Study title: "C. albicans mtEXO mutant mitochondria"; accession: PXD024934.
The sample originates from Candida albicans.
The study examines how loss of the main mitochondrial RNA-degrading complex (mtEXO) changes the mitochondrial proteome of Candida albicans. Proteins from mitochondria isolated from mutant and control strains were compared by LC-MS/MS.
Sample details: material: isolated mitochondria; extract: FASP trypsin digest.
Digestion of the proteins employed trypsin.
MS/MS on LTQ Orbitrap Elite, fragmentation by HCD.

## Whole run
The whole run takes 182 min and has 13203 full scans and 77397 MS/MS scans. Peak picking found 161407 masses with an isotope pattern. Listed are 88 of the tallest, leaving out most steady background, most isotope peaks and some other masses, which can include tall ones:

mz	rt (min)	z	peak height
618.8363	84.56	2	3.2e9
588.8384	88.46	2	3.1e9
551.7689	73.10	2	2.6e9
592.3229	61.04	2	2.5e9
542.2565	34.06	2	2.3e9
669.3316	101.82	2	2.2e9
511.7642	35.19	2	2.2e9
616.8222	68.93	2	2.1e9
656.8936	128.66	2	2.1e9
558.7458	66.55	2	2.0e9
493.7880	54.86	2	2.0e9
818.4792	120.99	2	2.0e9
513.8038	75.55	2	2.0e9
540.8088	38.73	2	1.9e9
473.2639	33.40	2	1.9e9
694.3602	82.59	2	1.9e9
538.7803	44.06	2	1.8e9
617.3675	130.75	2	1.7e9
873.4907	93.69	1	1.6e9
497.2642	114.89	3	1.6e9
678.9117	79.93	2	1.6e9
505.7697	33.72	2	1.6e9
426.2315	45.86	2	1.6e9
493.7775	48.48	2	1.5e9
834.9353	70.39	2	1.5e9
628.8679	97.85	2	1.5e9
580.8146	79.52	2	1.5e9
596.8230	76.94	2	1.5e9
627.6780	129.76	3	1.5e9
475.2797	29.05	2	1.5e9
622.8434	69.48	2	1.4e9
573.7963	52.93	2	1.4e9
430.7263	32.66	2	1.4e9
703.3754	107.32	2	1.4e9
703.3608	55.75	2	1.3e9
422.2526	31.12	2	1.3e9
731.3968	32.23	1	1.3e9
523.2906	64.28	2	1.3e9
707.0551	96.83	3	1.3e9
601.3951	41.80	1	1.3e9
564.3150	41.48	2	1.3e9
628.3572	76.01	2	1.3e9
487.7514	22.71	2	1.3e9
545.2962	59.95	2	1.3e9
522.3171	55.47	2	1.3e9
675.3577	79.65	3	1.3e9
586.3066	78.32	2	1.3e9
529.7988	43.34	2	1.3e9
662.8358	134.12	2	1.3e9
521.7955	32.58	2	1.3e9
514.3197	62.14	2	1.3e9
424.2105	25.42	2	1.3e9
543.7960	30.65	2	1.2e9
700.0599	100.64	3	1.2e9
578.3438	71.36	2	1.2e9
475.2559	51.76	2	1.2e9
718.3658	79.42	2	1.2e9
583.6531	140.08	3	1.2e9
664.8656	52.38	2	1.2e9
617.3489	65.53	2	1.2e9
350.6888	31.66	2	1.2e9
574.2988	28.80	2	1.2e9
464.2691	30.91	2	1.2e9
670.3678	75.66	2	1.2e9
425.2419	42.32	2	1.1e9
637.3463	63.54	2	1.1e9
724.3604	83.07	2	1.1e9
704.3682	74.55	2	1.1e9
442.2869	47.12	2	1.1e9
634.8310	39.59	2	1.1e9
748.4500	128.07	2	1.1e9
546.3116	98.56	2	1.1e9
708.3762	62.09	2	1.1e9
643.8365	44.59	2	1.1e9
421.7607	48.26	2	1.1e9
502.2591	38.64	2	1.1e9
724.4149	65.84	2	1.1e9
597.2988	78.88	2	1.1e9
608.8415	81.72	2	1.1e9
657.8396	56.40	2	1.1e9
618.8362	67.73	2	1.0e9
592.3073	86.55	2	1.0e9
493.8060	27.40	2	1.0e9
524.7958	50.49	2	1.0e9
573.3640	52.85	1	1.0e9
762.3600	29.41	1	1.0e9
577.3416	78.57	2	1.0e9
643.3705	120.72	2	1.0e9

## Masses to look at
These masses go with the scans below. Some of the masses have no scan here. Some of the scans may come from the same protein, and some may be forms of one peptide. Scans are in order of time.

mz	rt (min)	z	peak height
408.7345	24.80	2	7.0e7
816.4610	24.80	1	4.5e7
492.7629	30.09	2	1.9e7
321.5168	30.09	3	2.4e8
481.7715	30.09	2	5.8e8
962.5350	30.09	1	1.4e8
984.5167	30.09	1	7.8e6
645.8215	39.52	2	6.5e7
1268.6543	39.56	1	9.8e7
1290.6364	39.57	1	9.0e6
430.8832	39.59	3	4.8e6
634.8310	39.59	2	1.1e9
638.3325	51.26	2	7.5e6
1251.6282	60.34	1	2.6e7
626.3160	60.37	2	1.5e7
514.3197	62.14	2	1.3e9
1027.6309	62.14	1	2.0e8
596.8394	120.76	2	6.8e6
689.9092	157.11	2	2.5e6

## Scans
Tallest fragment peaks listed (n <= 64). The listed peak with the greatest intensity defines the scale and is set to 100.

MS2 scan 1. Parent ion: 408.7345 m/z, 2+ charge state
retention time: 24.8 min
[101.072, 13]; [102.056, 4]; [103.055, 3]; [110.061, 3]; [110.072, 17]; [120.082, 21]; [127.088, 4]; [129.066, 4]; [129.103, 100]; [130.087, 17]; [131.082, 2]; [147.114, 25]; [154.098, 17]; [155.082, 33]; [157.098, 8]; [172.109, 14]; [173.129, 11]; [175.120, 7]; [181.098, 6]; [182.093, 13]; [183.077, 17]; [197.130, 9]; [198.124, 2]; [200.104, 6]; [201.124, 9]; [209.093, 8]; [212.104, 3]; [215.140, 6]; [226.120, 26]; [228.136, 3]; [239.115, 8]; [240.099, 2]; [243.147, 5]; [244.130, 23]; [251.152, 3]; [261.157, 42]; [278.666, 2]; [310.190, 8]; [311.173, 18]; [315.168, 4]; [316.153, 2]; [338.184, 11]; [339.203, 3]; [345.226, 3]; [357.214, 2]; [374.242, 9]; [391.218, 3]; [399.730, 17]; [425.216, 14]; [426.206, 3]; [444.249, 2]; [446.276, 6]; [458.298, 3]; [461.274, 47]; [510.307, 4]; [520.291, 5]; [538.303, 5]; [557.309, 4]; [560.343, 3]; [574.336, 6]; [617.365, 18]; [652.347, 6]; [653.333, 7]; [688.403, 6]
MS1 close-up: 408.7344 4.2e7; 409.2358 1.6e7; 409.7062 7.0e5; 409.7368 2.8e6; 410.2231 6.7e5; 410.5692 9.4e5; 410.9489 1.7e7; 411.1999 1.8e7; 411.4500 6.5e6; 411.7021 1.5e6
Explained peaks: 129.103 = y_1-H2O, 461.274 = y_4, 261.157 = y_2, 147.114 = y_1, 244.130 = y_2-NH3, 617.365 = y_6, 130.087 = y_1-NH3, 399.730 = parent-H2O(2+), 183.077 = b_2-NH3, 172.109 = a_2, 425.216 = b_5-H2O, 101.072 = a_1, 182.093 = b_2-H2O, 338.184 = b_4-H2O, 173.129 = internal-SL-CO, 201.124 = internal-SL, 374.242 = y_3, 157.098 = internal-GV, 239.115 = b_3-H2O, 653.333 = b_7-NH3, 652.347 = b_7-H2O, 200.104 = b_2, 688.403 = y_7, 538.303 = b_6-H2O, 243.147 = y_2-H2O, 129.066 = internal-AG, 315.168 = internal-SLN, 560.343 = y_5, 228.136 = internal-LN, 357.214 = y_3-NH3, 240.099 = b_3-NH3, 444.249 = y_4-NH3
Candidates, best first:
1. QAGVSLNK, 99%

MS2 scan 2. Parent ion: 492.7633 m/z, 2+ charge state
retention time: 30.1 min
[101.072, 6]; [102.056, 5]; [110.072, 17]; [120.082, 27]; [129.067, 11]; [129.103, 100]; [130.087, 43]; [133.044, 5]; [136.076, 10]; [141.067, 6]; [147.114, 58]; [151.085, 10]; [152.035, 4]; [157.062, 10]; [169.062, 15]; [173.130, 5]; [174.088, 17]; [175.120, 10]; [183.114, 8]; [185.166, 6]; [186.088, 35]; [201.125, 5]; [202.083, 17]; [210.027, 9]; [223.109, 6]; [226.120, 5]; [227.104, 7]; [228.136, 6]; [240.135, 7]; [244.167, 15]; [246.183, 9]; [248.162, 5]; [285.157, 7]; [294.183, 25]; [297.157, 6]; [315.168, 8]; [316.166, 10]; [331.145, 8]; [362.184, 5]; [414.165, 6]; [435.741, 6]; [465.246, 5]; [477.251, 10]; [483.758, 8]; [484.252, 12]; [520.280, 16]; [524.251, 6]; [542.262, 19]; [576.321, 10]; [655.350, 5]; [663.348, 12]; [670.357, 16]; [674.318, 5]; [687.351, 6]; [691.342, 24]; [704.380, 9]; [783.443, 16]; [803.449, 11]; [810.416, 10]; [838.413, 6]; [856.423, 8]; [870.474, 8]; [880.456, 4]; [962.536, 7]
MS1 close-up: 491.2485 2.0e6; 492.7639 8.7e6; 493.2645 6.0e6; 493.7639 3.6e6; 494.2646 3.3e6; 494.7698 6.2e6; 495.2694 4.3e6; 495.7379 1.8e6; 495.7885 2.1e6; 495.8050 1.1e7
Explained peaks: 129.103 = y_1-H2O, 147.114 = y_1, 130.087 = y_1-NH3, 120.082 = Imm-F, 294.183 = y_2, 691.342 = b_6, 542.262 = y_4, 202.083 = b_2, 174.088 = a_2, 783.443 = y_6, 670.357 = y_5, 484.252 = parent-NH3(2+), 663.348 = a_6, 810.416 = a_7, 870.474 = y_7, 315.168 = b_3, 483.758 = parent-H2O(2+), 183.114 = internal-SL-H2O, 524.251 = y_4-H2O, 297.157 = b_3-H2O, 435.741 = y_7(2+), 838.413 = b_7, 173.130 = internal-SL-CO, 201.125 = internal-SL, 674.318 = b_6-NH3
Candidates, best first:
1. NSLKPEFK + a sodium ion in place of a proton (+21.982 Da) (site open), 90%

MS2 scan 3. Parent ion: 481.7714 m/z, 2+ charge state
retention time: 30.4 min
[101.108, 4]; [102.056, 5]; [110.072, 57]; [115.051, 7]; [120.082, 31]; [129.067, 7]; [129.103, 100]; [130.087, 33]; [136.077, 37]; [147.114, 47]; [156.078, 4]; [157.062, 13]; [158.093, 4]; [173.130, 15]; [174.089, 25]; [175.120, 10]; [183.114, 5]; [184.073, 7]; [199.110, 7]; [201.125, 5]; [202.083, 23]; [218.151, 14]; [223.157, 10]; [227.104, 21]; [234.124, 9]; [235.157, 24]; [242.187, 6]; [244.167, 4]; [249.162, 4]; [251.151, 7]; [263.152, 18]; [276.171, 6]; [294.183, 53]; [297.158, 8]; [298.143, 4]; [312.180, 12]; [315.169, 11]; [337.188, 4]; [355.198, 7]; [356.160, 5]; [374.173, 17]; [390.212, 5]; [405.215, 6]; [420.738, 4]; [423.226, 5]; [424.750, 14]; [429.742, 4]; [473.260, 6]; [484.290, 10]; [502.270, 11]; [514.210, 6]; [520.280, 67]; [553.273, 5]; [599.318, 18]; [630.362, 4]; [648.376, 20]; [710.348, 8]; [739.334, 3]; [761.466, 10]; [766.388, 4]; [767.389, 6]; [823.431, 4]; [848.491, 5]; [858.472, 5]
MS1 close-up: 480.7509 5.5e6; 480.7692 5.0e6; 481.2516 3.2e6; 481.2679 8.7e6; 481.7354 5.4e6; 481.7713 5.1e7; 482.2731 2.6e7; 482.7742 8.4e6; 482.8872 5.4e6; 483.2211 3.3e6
Compared with scan 2, the neutral mass is about 21.98 Da lighter. Recurring here: scan 2's b_2, b_3, y_1 and y_2. Moved by the same mass, divided by the ion's charge: scan 2's y_4 to 520.280, y_5 to 648.376, y_6 to 761.466, y_7 to 848.491, y_7(2+) to 424.750.
Explained peaks: 129.103 = y_1-H2O, 520.280 = y_4, 294.183 = y_2, 147.114 = y_1, 130.087 = y_1-NH3, 120.082 = Imm-F, 174.089 = a_2, 202.083 = b_2, 227.104 = internal-PE, 648.376 = y_5, 374.173 = internal-PEF, 173.130 = internal-SL-CO, 424.750 = y_7(2+), 502.270 = y_4-H2O, 315.169 = b_3, 761.466 = y_6, 297.158 = b_3-H2O, 184.073 = b_2-H2O, 355.198 = internal-KPE, 199.110 = internal-PE-CO, 405.215 = y_3-H2O, 276.171 = y_2-H2O, 242.187 = internal-LK, 473.260 = parent-NH3(2+), 848.491 = y_7, 356.160 = internal-PEF-H2O, 201.125 = internal-SL, 183.114 = internal-SL-H2O, 102.056 = Imm-E, 423.226 = y_3, 630.362 = y_5-H2O, 298.143 = b_3-NH3, 101.108 = Imm-K, 337.188 = internal-KPE-H2O
Candidates, best first:
1. NSLKPEFK, 99%

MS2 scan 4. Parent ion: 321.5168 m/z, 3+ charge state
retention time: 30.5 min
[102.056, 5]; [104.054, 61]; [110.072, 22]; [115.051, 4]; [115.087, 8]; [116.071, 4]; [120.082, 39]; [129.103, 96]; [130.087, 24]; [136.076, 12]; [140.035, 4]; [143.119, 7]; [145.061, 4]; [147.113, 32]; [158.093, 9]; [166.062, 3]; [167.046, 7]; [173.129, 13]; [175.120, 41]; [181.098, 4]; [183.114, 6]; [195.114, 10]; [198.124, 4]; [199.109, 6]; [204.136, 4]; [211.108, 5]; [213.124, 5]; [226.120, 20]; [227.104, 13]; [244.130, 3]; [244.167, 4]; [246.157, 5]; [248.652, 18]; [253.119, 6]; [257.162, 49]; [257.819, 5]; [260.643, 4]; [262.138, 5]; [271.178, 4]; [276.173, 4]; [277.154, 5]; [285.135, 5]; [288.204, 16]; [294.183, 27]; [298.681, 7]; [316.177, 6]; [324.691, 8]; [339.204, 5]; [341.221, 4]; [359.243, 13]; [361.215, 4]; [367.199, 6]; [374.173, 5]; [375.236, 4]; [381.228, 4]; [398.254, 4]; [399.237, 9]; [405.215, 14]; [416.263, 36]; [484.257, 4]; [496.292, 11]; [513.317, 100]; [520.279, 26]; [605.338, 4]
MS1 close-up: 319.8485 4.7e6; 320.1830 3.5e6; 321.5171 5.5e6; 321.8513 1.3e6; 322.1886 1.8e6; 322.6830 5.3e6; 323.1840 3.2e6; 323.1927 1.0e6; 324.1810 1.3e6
The same neutral mass as scan 3, in a different charge state and at about the same time. Shared peaks include scan 3's y_1, y_2 and y_4.
Explained peaks: 129.103 = y_1-H2O, 120.082 = Imm-F, 147.113 = y_1, 294.183 = y_2, 520.279 = y_4, 130.087 = y_1-NH3, 405.215 = y_3-H2O, 324.691 = y_5(2+), 316.177 = y_5-NH3(2+), 374.173 = internal-PEF, 102.056 = Imm-E, 277.154 = y_2-NH3, 260.643 = y_4(2+), 276.173 = y_2-H2O
Candidates, best first:
1. NSLKPEFK, 99%

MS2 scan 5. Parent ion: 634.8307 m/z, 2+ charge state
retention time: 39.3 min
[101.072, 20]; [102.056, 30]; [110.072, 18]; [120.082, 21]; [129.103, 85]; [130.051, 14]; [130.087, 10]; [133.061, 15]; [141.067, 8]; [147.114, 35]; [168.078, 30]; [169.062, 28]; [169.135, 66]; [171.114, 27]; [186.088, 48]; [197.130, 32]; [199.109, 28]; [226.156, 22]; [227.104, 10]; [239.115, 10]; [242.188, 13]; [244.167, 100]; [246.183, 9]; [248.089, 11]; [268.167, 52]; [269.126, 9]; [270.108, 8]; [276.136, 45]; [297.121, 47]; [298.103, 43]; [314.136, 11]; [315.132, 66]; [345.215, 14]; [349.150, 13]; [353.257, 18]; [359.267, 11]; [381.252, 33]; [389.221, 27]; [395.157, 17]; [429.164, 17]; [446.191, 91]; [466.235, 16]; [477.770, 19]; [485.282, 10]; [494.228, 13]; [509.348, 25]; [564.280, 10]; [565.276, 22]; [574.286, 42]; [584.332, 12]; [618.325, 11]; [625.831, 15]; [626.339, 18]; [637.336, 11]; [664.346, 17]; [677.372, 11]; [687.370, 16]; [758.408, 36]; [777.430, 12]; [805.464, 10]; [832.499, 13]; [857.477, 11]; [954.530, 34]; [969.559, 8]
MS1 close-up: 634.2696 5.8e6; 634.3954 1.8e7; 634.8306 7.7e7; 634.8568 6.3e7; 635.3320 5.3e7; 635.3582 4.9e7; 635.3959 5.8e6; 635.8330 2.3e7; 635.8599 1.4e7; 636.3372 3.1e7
Explained peaks: 446.191 = y_4, 315.132 = b_3, 169.135 = internal-PV-CO, 268.167 = internal-PVA, 186.088 = b_2, 297.121 = b_3-H2O, 298.103 = b_3-NH3, 574.286 = y_5, 758.408 = y_7, 954.530 = y_9, 381.252 = internal-PVAL, 197.130 = internal-PV, 168.078 = b_2-H2O, 102.056 = Imm-E, 169.062 = b_2-NH3, 171.114 = internal-VA, 509.348 = internal-PVALK, 226.156 = internal-KP, 101.072 = a_1, 477.770 = y_9(2+), 395.157 = b_4-NH3, 429.164 = y_4-NH3, 687.370 = y_6, 133.061 = y_1, 625.831 = parent-H2O(2+), 494.228 = b_5-NH3, 242.188 = internal-LK, 314.136 = internal-PTD, 857.477 = y_8, 677.372 = b_7-H2O, 248.089 = y_2, 227.104 = internal-EP, 805.464 = b_8-H2O, 564.280 = b_6-H2O
Candidates, best first:
1. QGEPVALKPTDN, 99%
Looks chimeric with: TPTHQVIFTPK [z=2] - 147.114 = y_1, 199.109 = b_2, 244.167 = y_2, 345.215 = y_3, 565.276 = b_5, 664.346 = b_6, 777.430 = b_7, 832.499 = y_7, 969.559 = y_8

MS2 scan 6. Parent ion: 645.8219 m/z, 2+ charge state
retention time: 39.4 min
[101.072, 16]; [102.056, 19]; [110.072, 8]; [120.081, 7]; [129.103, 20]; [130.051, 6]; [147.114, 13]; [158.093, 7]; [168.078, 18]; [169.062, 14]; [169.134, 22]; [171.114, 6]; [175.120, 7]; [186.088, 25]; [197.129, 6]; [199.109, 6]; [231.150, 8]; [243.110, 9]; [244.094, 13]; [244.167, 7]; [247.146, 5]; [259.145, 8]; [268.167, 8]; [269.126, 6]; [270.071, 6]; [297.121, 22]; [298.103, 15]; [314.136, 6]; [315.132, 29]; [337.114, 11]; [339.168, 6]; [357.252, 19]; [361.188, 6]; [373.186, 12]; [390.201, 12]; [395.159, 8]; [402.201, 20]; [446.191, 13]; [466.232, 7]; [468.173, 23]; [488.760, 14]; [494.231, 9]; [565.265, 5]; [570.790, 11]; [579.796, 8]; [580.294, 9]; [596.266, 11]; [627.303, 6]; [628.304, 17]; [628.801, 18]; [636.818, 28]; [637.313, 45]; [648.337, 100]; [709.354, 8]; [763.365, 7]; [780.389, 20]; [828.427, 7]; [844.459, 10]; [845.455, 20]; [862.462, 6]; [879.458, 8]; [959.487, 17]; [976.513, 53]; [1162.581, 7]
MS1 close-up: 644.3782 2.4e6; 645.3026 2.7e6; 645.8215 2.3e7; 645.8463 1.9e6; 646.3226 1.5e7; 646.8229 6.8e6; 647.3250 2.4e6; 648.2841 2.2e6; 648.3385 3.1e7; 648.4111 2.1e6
Relative to scan 5, the neutral mass is about 21.98 Da heavier. Shared peaks include scan 5's b_2 and b_3. Shifted by that mass: that scan's y_2 to 270.071, y_4 to 468.173, y_5 to 596.266, y_6 to 709.354, y_7 to 780.389.
Explained peaks: 976.513 = y_9, 637.313 = parent-NH3(2+), 315.132 = b_3, 636.818 = parent-H2O(2+), 186.088 = b_2, 468.173 = y_4, 297.121 = b_3-H2O, 169.134 = internal-PV-CO, 780.389 = y_7, 102.056 = Imm-E, 168.078 = b_2-H2O, 959.487 = y_9-NH3, 101.072 = a_1, 298.103 = b_3-NH3, 169.062 = b_2-NH3, 488.760 = y_9(2+), 570.790 = b_11-H2O(2+), 596.266 = y_5, 580.294 = b_11(2+) 13C, 494.231 = b_5-NH3, 709.354 = y_6, 579.796 = b_11(2+), 879.458 = y_8, 395.159 = b_4-NH3, 268.167 = internal-PVA, 763.365 = y_7-NH3, 158.093 = a_2, 1162.581 = y_11, 197.129 = internal-PV, 270.071 = y_2, 199.109 = internal-PT, 171.114 = internal-VA, 565.265 = b_6-NH3
Candidates, best first:
1. QGEPVALKPTDN with a sodium ion in place of a proton (+21.982 Da); the site is not settled, 90%

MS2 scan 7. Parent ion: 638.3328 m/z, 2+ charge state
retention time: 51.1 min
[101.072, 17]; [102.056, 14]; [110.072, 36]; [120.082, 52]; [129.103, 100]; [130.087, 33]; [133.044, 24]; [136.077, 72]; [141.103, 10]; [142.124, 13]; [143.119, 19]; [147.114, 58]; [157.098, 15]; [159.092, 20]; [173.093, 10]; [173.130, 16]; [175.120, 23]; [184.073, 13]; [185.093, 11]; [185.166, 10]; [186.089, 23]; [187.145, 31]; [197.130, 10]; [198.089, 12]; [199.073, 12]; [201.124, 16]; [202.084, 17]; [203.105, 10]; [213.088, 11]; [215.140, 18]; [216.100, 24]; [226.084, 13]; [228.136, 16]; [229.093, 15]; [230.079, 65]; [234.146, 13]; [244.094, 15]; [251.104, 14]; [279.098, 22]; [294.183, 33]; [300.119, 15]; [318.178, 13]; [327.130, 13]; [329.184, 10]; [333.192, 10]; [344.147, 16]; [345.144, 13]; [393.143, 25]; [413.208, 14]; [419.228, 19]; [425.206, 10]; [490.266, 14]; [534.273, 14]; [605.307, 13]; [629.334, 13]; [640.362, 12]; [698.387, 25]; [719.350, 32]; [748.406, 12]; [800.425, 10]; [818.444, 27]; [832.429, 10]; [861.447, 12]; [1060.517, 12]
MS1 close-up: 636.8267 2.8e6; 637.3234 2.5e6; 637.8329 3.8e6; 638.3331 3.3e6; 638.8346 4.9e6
Explained peaks: 129.103 = y_1-H2O, 147.114 = y_1, 130.087 = y_1-NH3, 818.444 = y_8, 216.100 = a_2, 419.228 = y_4, 101.072 = a_1, 244.094 = b_2, 490.266 = y_5, 318.178 = y_3, 226.084 = b_2-H2O, 345.144 = b_3, 327.130 = b_3-H2O, 629.334 = parent-H2O(2+), 800.425 = y_8-H2O
Candidates, best first:
1. QDTITNLATGNK, 98%
Looks chimeric with: ITNNINASNWK [z=2] - 215.140 = b_2, 329.184 = b_3, 333.192 = y_2, 534.273 = y_4, 605.307 = y_5, 719.350 = y_6, 1060.517 = y_9

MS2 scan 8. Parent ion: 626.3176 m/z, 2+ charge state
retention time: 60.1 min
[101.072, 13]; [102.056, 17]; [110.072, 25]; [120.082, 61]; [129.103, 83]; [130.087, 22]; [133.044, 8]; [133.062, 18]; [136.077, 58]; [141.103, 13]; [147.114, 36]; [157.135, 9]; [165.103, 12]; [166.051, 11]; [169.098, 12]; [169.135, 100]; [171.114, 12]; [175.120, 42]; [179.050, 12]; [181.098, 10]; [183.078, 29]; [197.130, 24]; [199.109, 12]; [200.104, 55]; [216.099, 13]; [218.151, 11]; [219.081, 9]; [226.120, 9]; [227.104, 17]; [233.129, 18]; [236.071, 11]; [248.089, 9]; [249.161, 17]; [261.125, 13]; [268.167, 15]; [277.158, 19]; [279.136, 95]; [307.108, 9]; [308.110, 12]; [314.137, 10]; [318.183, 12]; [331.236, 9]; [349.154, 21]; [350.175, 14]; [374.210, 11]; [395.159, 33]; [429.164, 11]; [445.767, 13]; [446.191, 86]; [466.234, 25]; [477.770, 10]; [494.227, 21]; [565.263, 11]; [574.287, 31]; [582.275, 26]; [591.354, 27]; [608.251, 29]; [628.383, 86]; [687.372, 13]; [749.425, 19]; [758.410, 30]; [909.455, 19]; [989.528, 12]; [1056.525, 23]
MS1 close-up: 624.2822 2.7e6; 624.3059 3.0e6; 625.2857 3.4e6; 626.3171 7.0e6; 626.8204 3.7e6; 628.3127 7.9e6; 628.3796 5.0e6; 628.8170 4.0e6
Relative to scan 5, the neutral mass is about 17.03 Da lighter. Recurring here: that scan's y_1, y_2, y_4, y_5, y_6, y_7 and y_9(2+).
Explained peaks: 446.191 = y_4, 395.159 = b_4, 574.287 = y_5, 758.410 = y_7, 466.234 = a_5, 494.227 = b_5, 133.062 = y_1, 102.056 = Imm-E, 101.072 = Imm-Q, 687.372 = y_6, 429.164 = y_4-NH3, 565.263 = b_6, 477.770 = y_9(2+), 248.089 = y_2
Candidates, best first:
1. (-17.03)-QGEPVALKPTDN, 99%

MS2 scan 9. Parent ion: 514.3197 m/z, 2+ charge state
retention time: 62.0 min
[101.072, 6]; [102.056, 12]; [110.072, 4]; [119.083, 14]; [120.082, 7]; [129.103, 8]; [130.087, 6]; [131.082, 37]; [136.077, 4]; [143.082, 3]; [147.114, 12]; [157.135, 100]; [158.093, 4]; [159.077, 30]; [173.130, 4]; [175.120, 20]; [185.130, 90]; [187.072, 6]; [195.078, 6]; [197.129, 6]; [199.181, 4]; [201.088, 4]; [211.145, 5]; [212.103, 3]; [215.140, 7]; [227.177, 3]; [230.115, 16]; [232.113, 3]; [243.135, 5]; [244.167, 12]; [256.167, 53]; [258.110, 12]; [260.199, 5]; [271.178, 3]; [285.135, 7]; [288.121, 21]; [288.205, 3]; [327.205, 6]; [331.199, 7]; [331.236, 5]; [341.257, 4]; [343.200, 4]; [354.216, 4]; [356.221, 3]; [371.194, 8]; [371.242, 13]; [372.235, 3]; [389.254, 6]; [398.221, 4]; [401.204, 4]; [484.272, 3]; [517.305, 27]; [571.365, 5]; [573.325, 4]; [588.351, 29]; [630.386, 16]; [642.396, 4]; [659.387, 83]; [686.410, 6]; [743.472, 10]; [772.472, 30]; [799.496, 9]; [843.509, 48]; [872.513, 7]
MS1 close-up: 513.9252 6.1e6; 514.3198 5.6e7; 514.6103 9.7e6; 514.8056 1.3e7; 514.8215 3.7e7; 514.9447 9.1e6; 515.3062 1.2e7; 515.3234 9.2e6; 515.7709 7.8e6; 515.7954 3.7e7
Explained peaks: 157.135 = a_2, 185.130 = b_2, 659.387 = y_6, 256.167 = b_3, 843.509 = y_8, 772.472 = y_7, 588.351 = y_5, 175.120 = y_1, 371.242 = y_3-H2O, 215.140 = internal-TL, 327.205 = internal-AIAA, 389.254 = y_3, 197.129 = internal-TL-H2O, 101.072 = Imm-Q, 158.093 = y_1-NH3, 288.205 = y_2, 143.082 = internal-AA, 271.178 = y_2-NH3
Candidates, best first:
1. ALAIAAQTLR, 99%
Looks chimeric with: TQLIEISPK [z=2] - 147.114 = y_1, 230.115 = b_2, 244.167 = y_2, 331.199 = y_3, 343.200 = b_3, 573.325 = y_5, 686.410 = y_6, 799.496 = y_7

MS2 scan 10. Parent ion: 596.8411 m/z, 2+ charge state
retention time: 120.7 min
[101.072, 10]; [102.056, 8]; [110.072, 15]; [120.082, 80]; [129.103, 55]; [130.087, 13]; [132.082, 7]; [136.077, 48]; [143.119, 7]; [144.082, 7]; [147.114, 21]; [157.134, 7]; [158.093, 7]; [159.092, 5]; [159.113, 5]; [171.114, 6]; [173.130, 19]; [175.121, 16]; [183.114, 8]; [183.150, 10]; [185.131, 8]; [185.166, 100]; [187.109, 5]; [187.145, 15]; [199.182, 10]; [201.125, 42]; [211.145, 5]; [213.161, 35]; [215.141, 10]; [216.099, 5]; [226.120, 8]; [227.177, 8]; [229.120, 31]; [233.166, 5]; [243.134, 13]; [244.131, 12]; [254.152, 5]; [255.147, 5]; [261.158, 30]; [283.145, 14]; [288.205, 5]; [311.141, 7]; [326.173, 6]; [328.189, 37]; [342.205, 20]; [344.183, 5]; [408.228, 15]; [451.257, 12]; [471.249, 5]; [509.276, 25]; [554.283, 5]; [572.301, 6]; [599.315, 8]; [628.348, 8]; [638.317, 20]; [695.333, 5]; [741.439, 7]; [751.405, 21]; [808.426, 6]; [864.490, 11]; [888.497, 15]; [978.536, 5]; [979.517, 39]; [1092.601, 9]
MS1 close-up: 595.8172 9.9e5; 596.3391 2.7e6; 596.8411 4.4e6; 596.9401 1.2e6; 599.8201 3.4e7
Explained peaks: 185.166 = a_2, 120.082 = Imm-F, 129.103 = y_1-H2O, 201.125 = internal-LD-CO, 979.517 = y_8, 328.189 = b_3, 213.161 = b_2, 229.120 = internal-LD, 261.158 = y_2, 509.276 = y_4, 751.405 = y_6, 147.114 = y_1, 342.205 = internal-LDL, 638.317 = y_5, 408.228 = y_3, 243.134 = internal-LE, 130.087 = y_1-NH3, 244.131 = y_2-NH3, 864.490 = y_7, 199.182 = internal-LL-CO, 215.141 = internal-LE-CO, 1092.601 = y_9, 102.056 = Imm-E, 227.177 = internal-LL, 326.173 = internal-LET-H2O, 471.249 = internal-DLLE, 344.183 = internal-LET
Candidates, best first:
1. VLDLLETFNK via the M+1 peak, 99%

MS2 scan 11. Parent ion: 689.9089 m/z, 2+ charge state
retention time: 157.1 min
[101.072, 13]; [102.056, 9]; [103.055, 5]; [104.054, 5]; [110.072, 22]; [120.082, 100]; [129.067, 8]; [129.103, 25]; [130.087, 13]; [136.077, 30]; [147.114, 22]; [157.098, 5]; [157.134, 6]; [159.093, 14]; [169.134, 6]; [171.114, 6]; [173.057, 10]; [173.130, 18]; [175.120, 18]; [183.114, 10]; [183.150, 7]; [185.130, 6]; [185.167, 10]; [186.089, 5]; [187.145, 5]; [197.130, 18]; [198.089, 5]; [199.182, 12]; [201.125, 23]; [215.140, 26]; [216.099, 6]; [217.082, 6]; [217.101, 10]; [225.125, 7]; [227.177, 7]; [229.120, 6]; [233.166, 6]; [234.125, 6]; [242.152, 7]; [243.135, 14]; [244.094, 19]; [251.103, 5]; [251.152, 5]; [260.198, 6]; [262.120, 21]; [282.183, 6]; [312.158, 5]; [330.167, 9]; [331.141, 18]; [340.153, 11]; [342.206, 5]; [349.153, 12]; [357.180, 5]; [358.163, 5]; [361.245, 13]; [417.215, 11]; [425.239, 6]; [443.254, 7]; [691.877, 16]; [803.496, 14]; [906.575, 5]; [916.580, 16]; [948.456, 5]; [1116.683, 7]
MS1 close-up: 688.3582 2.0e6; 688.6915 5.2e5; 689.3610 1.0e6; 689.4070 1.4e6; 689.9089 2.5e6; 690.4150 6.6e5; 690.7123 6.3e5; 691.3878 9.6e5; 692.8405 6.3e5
Explained peaks: 120.082 = Imm-F, 129.103 = y_1-H2O, 147.114 = y_1, 262.120 = b_2, 331.141 = b_3-H2O, 916.580 = y_8, 803.496 = y_7, 361.245 = y_3, 130.087 = y_1-NH3, 349.153 = b_3, 102.056 = Imm-E, 330.167 = internal-LSE, 443.254 = internal-ILSE, 1116.683 = y_10, 234.125 = a_2, 260.198 = y_2, 312.158 = internal-LSE-H2O
Candidates, best first:
1. FNSILSEIITLK via the M+1 peak, 99%

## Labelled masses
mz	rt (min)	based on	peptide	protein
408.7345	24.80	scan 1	QAGVSLNK	a variant or close relative of DNA polymerase phi family protein (A0A8H6C0F0)
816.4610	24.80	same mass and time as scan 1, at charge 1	QAGVSLNK	a variant or close relative of DNA polymerase phi family protein (A0A8H6C0F0)
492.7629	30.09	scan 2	NSLKPEFK and a sodium ion in place of a proton (+21.982 Da), position not fixed by the fragments	DNA polymerase phi family protein (A0A8H6C0F0)
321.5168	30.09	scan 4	NSLKPEFK	DNA polymerase phi family protein (A0A8H6C0F0)
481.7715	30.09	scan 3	NSLKPEFK	DNA polymerase phi family protein (A0A8H6C0F0)
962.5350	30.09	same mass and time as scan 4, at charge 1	NSLKPEFK	DNA polymerase phi family protein (A0A8H6C0F0)
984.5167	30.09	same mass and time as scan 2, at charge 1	NSLKPEFK with a sodium ion in place of a proton (+21.982 Da) (unlocalised)	DNA polymerase phi family protein (A0A8H6C0F0)
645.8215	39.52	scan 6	QGEPVALKPTDN with a sodium ion in place of a proton (+21.982 Da); the site is not settled	DNA polymerase phi family protein (A0A8H6C0F0)
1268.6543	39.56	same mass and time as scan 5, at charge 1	QGEPVALKPTDN	DNA polymerase phi family protein (A0A8H6C0F0)
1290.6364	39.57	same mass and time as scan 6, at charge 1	QGEPVALKPTDN, carrying a sodium ion in place of a proton (+21.982 Da) at an undetermined site	DNA polymerase phi family protein (A0A8H6C0F0)
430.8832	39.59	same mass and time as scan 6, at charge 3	QGEPVALKPTDN, carrying a sodium ion in place of a proton (+21.982 Da) at an undetermined site	DNA polymerase phi family protein (A0A8H6C0F0)
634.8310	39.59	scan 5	QGEPVALKPTDN	DNA polymerase phi family protein (A0A8H6C0F0)
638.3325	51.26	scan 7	QDTITNLATGNK	DNA polymerase phi family protein (A0A8H6C0F0)
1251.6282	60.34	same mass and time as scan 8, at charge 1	(-17.03)-QGEPVALKPTDN	DNA polymerase phi family protein (A0A8H6C0F0)
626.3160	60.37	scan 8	(-17.03)-QGEPVALKPTDN	DNA polymerase phi family protein (A0A8H6C0F0)
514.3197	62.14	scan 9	ALAIAAQTLR	DNA polymerase phi family protein (A0A8H6C0F0)
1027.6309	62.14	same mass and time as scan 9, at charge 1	ALAIAAQTLR	DNA polymerase phi family protein (A0A8H6C0F0)
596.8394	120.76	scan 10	VLDLLETFNK via the M+1 peak	DNA polymerase phi family protein (A0A8H6C0F0)
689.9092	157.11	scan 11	FNSILSEIITLK via the M+1 peak	DNA polymerase phi family protein (A0A8H6C0F0)

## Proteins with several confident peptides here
- Scans 1, 2, 3, 4, 5, 6, 7, 8, 9, 10 and 11: 7 peptides of DNA polymerase phi family protein (FOB64_001872, A0A8H6C0F0) or of its close relatives.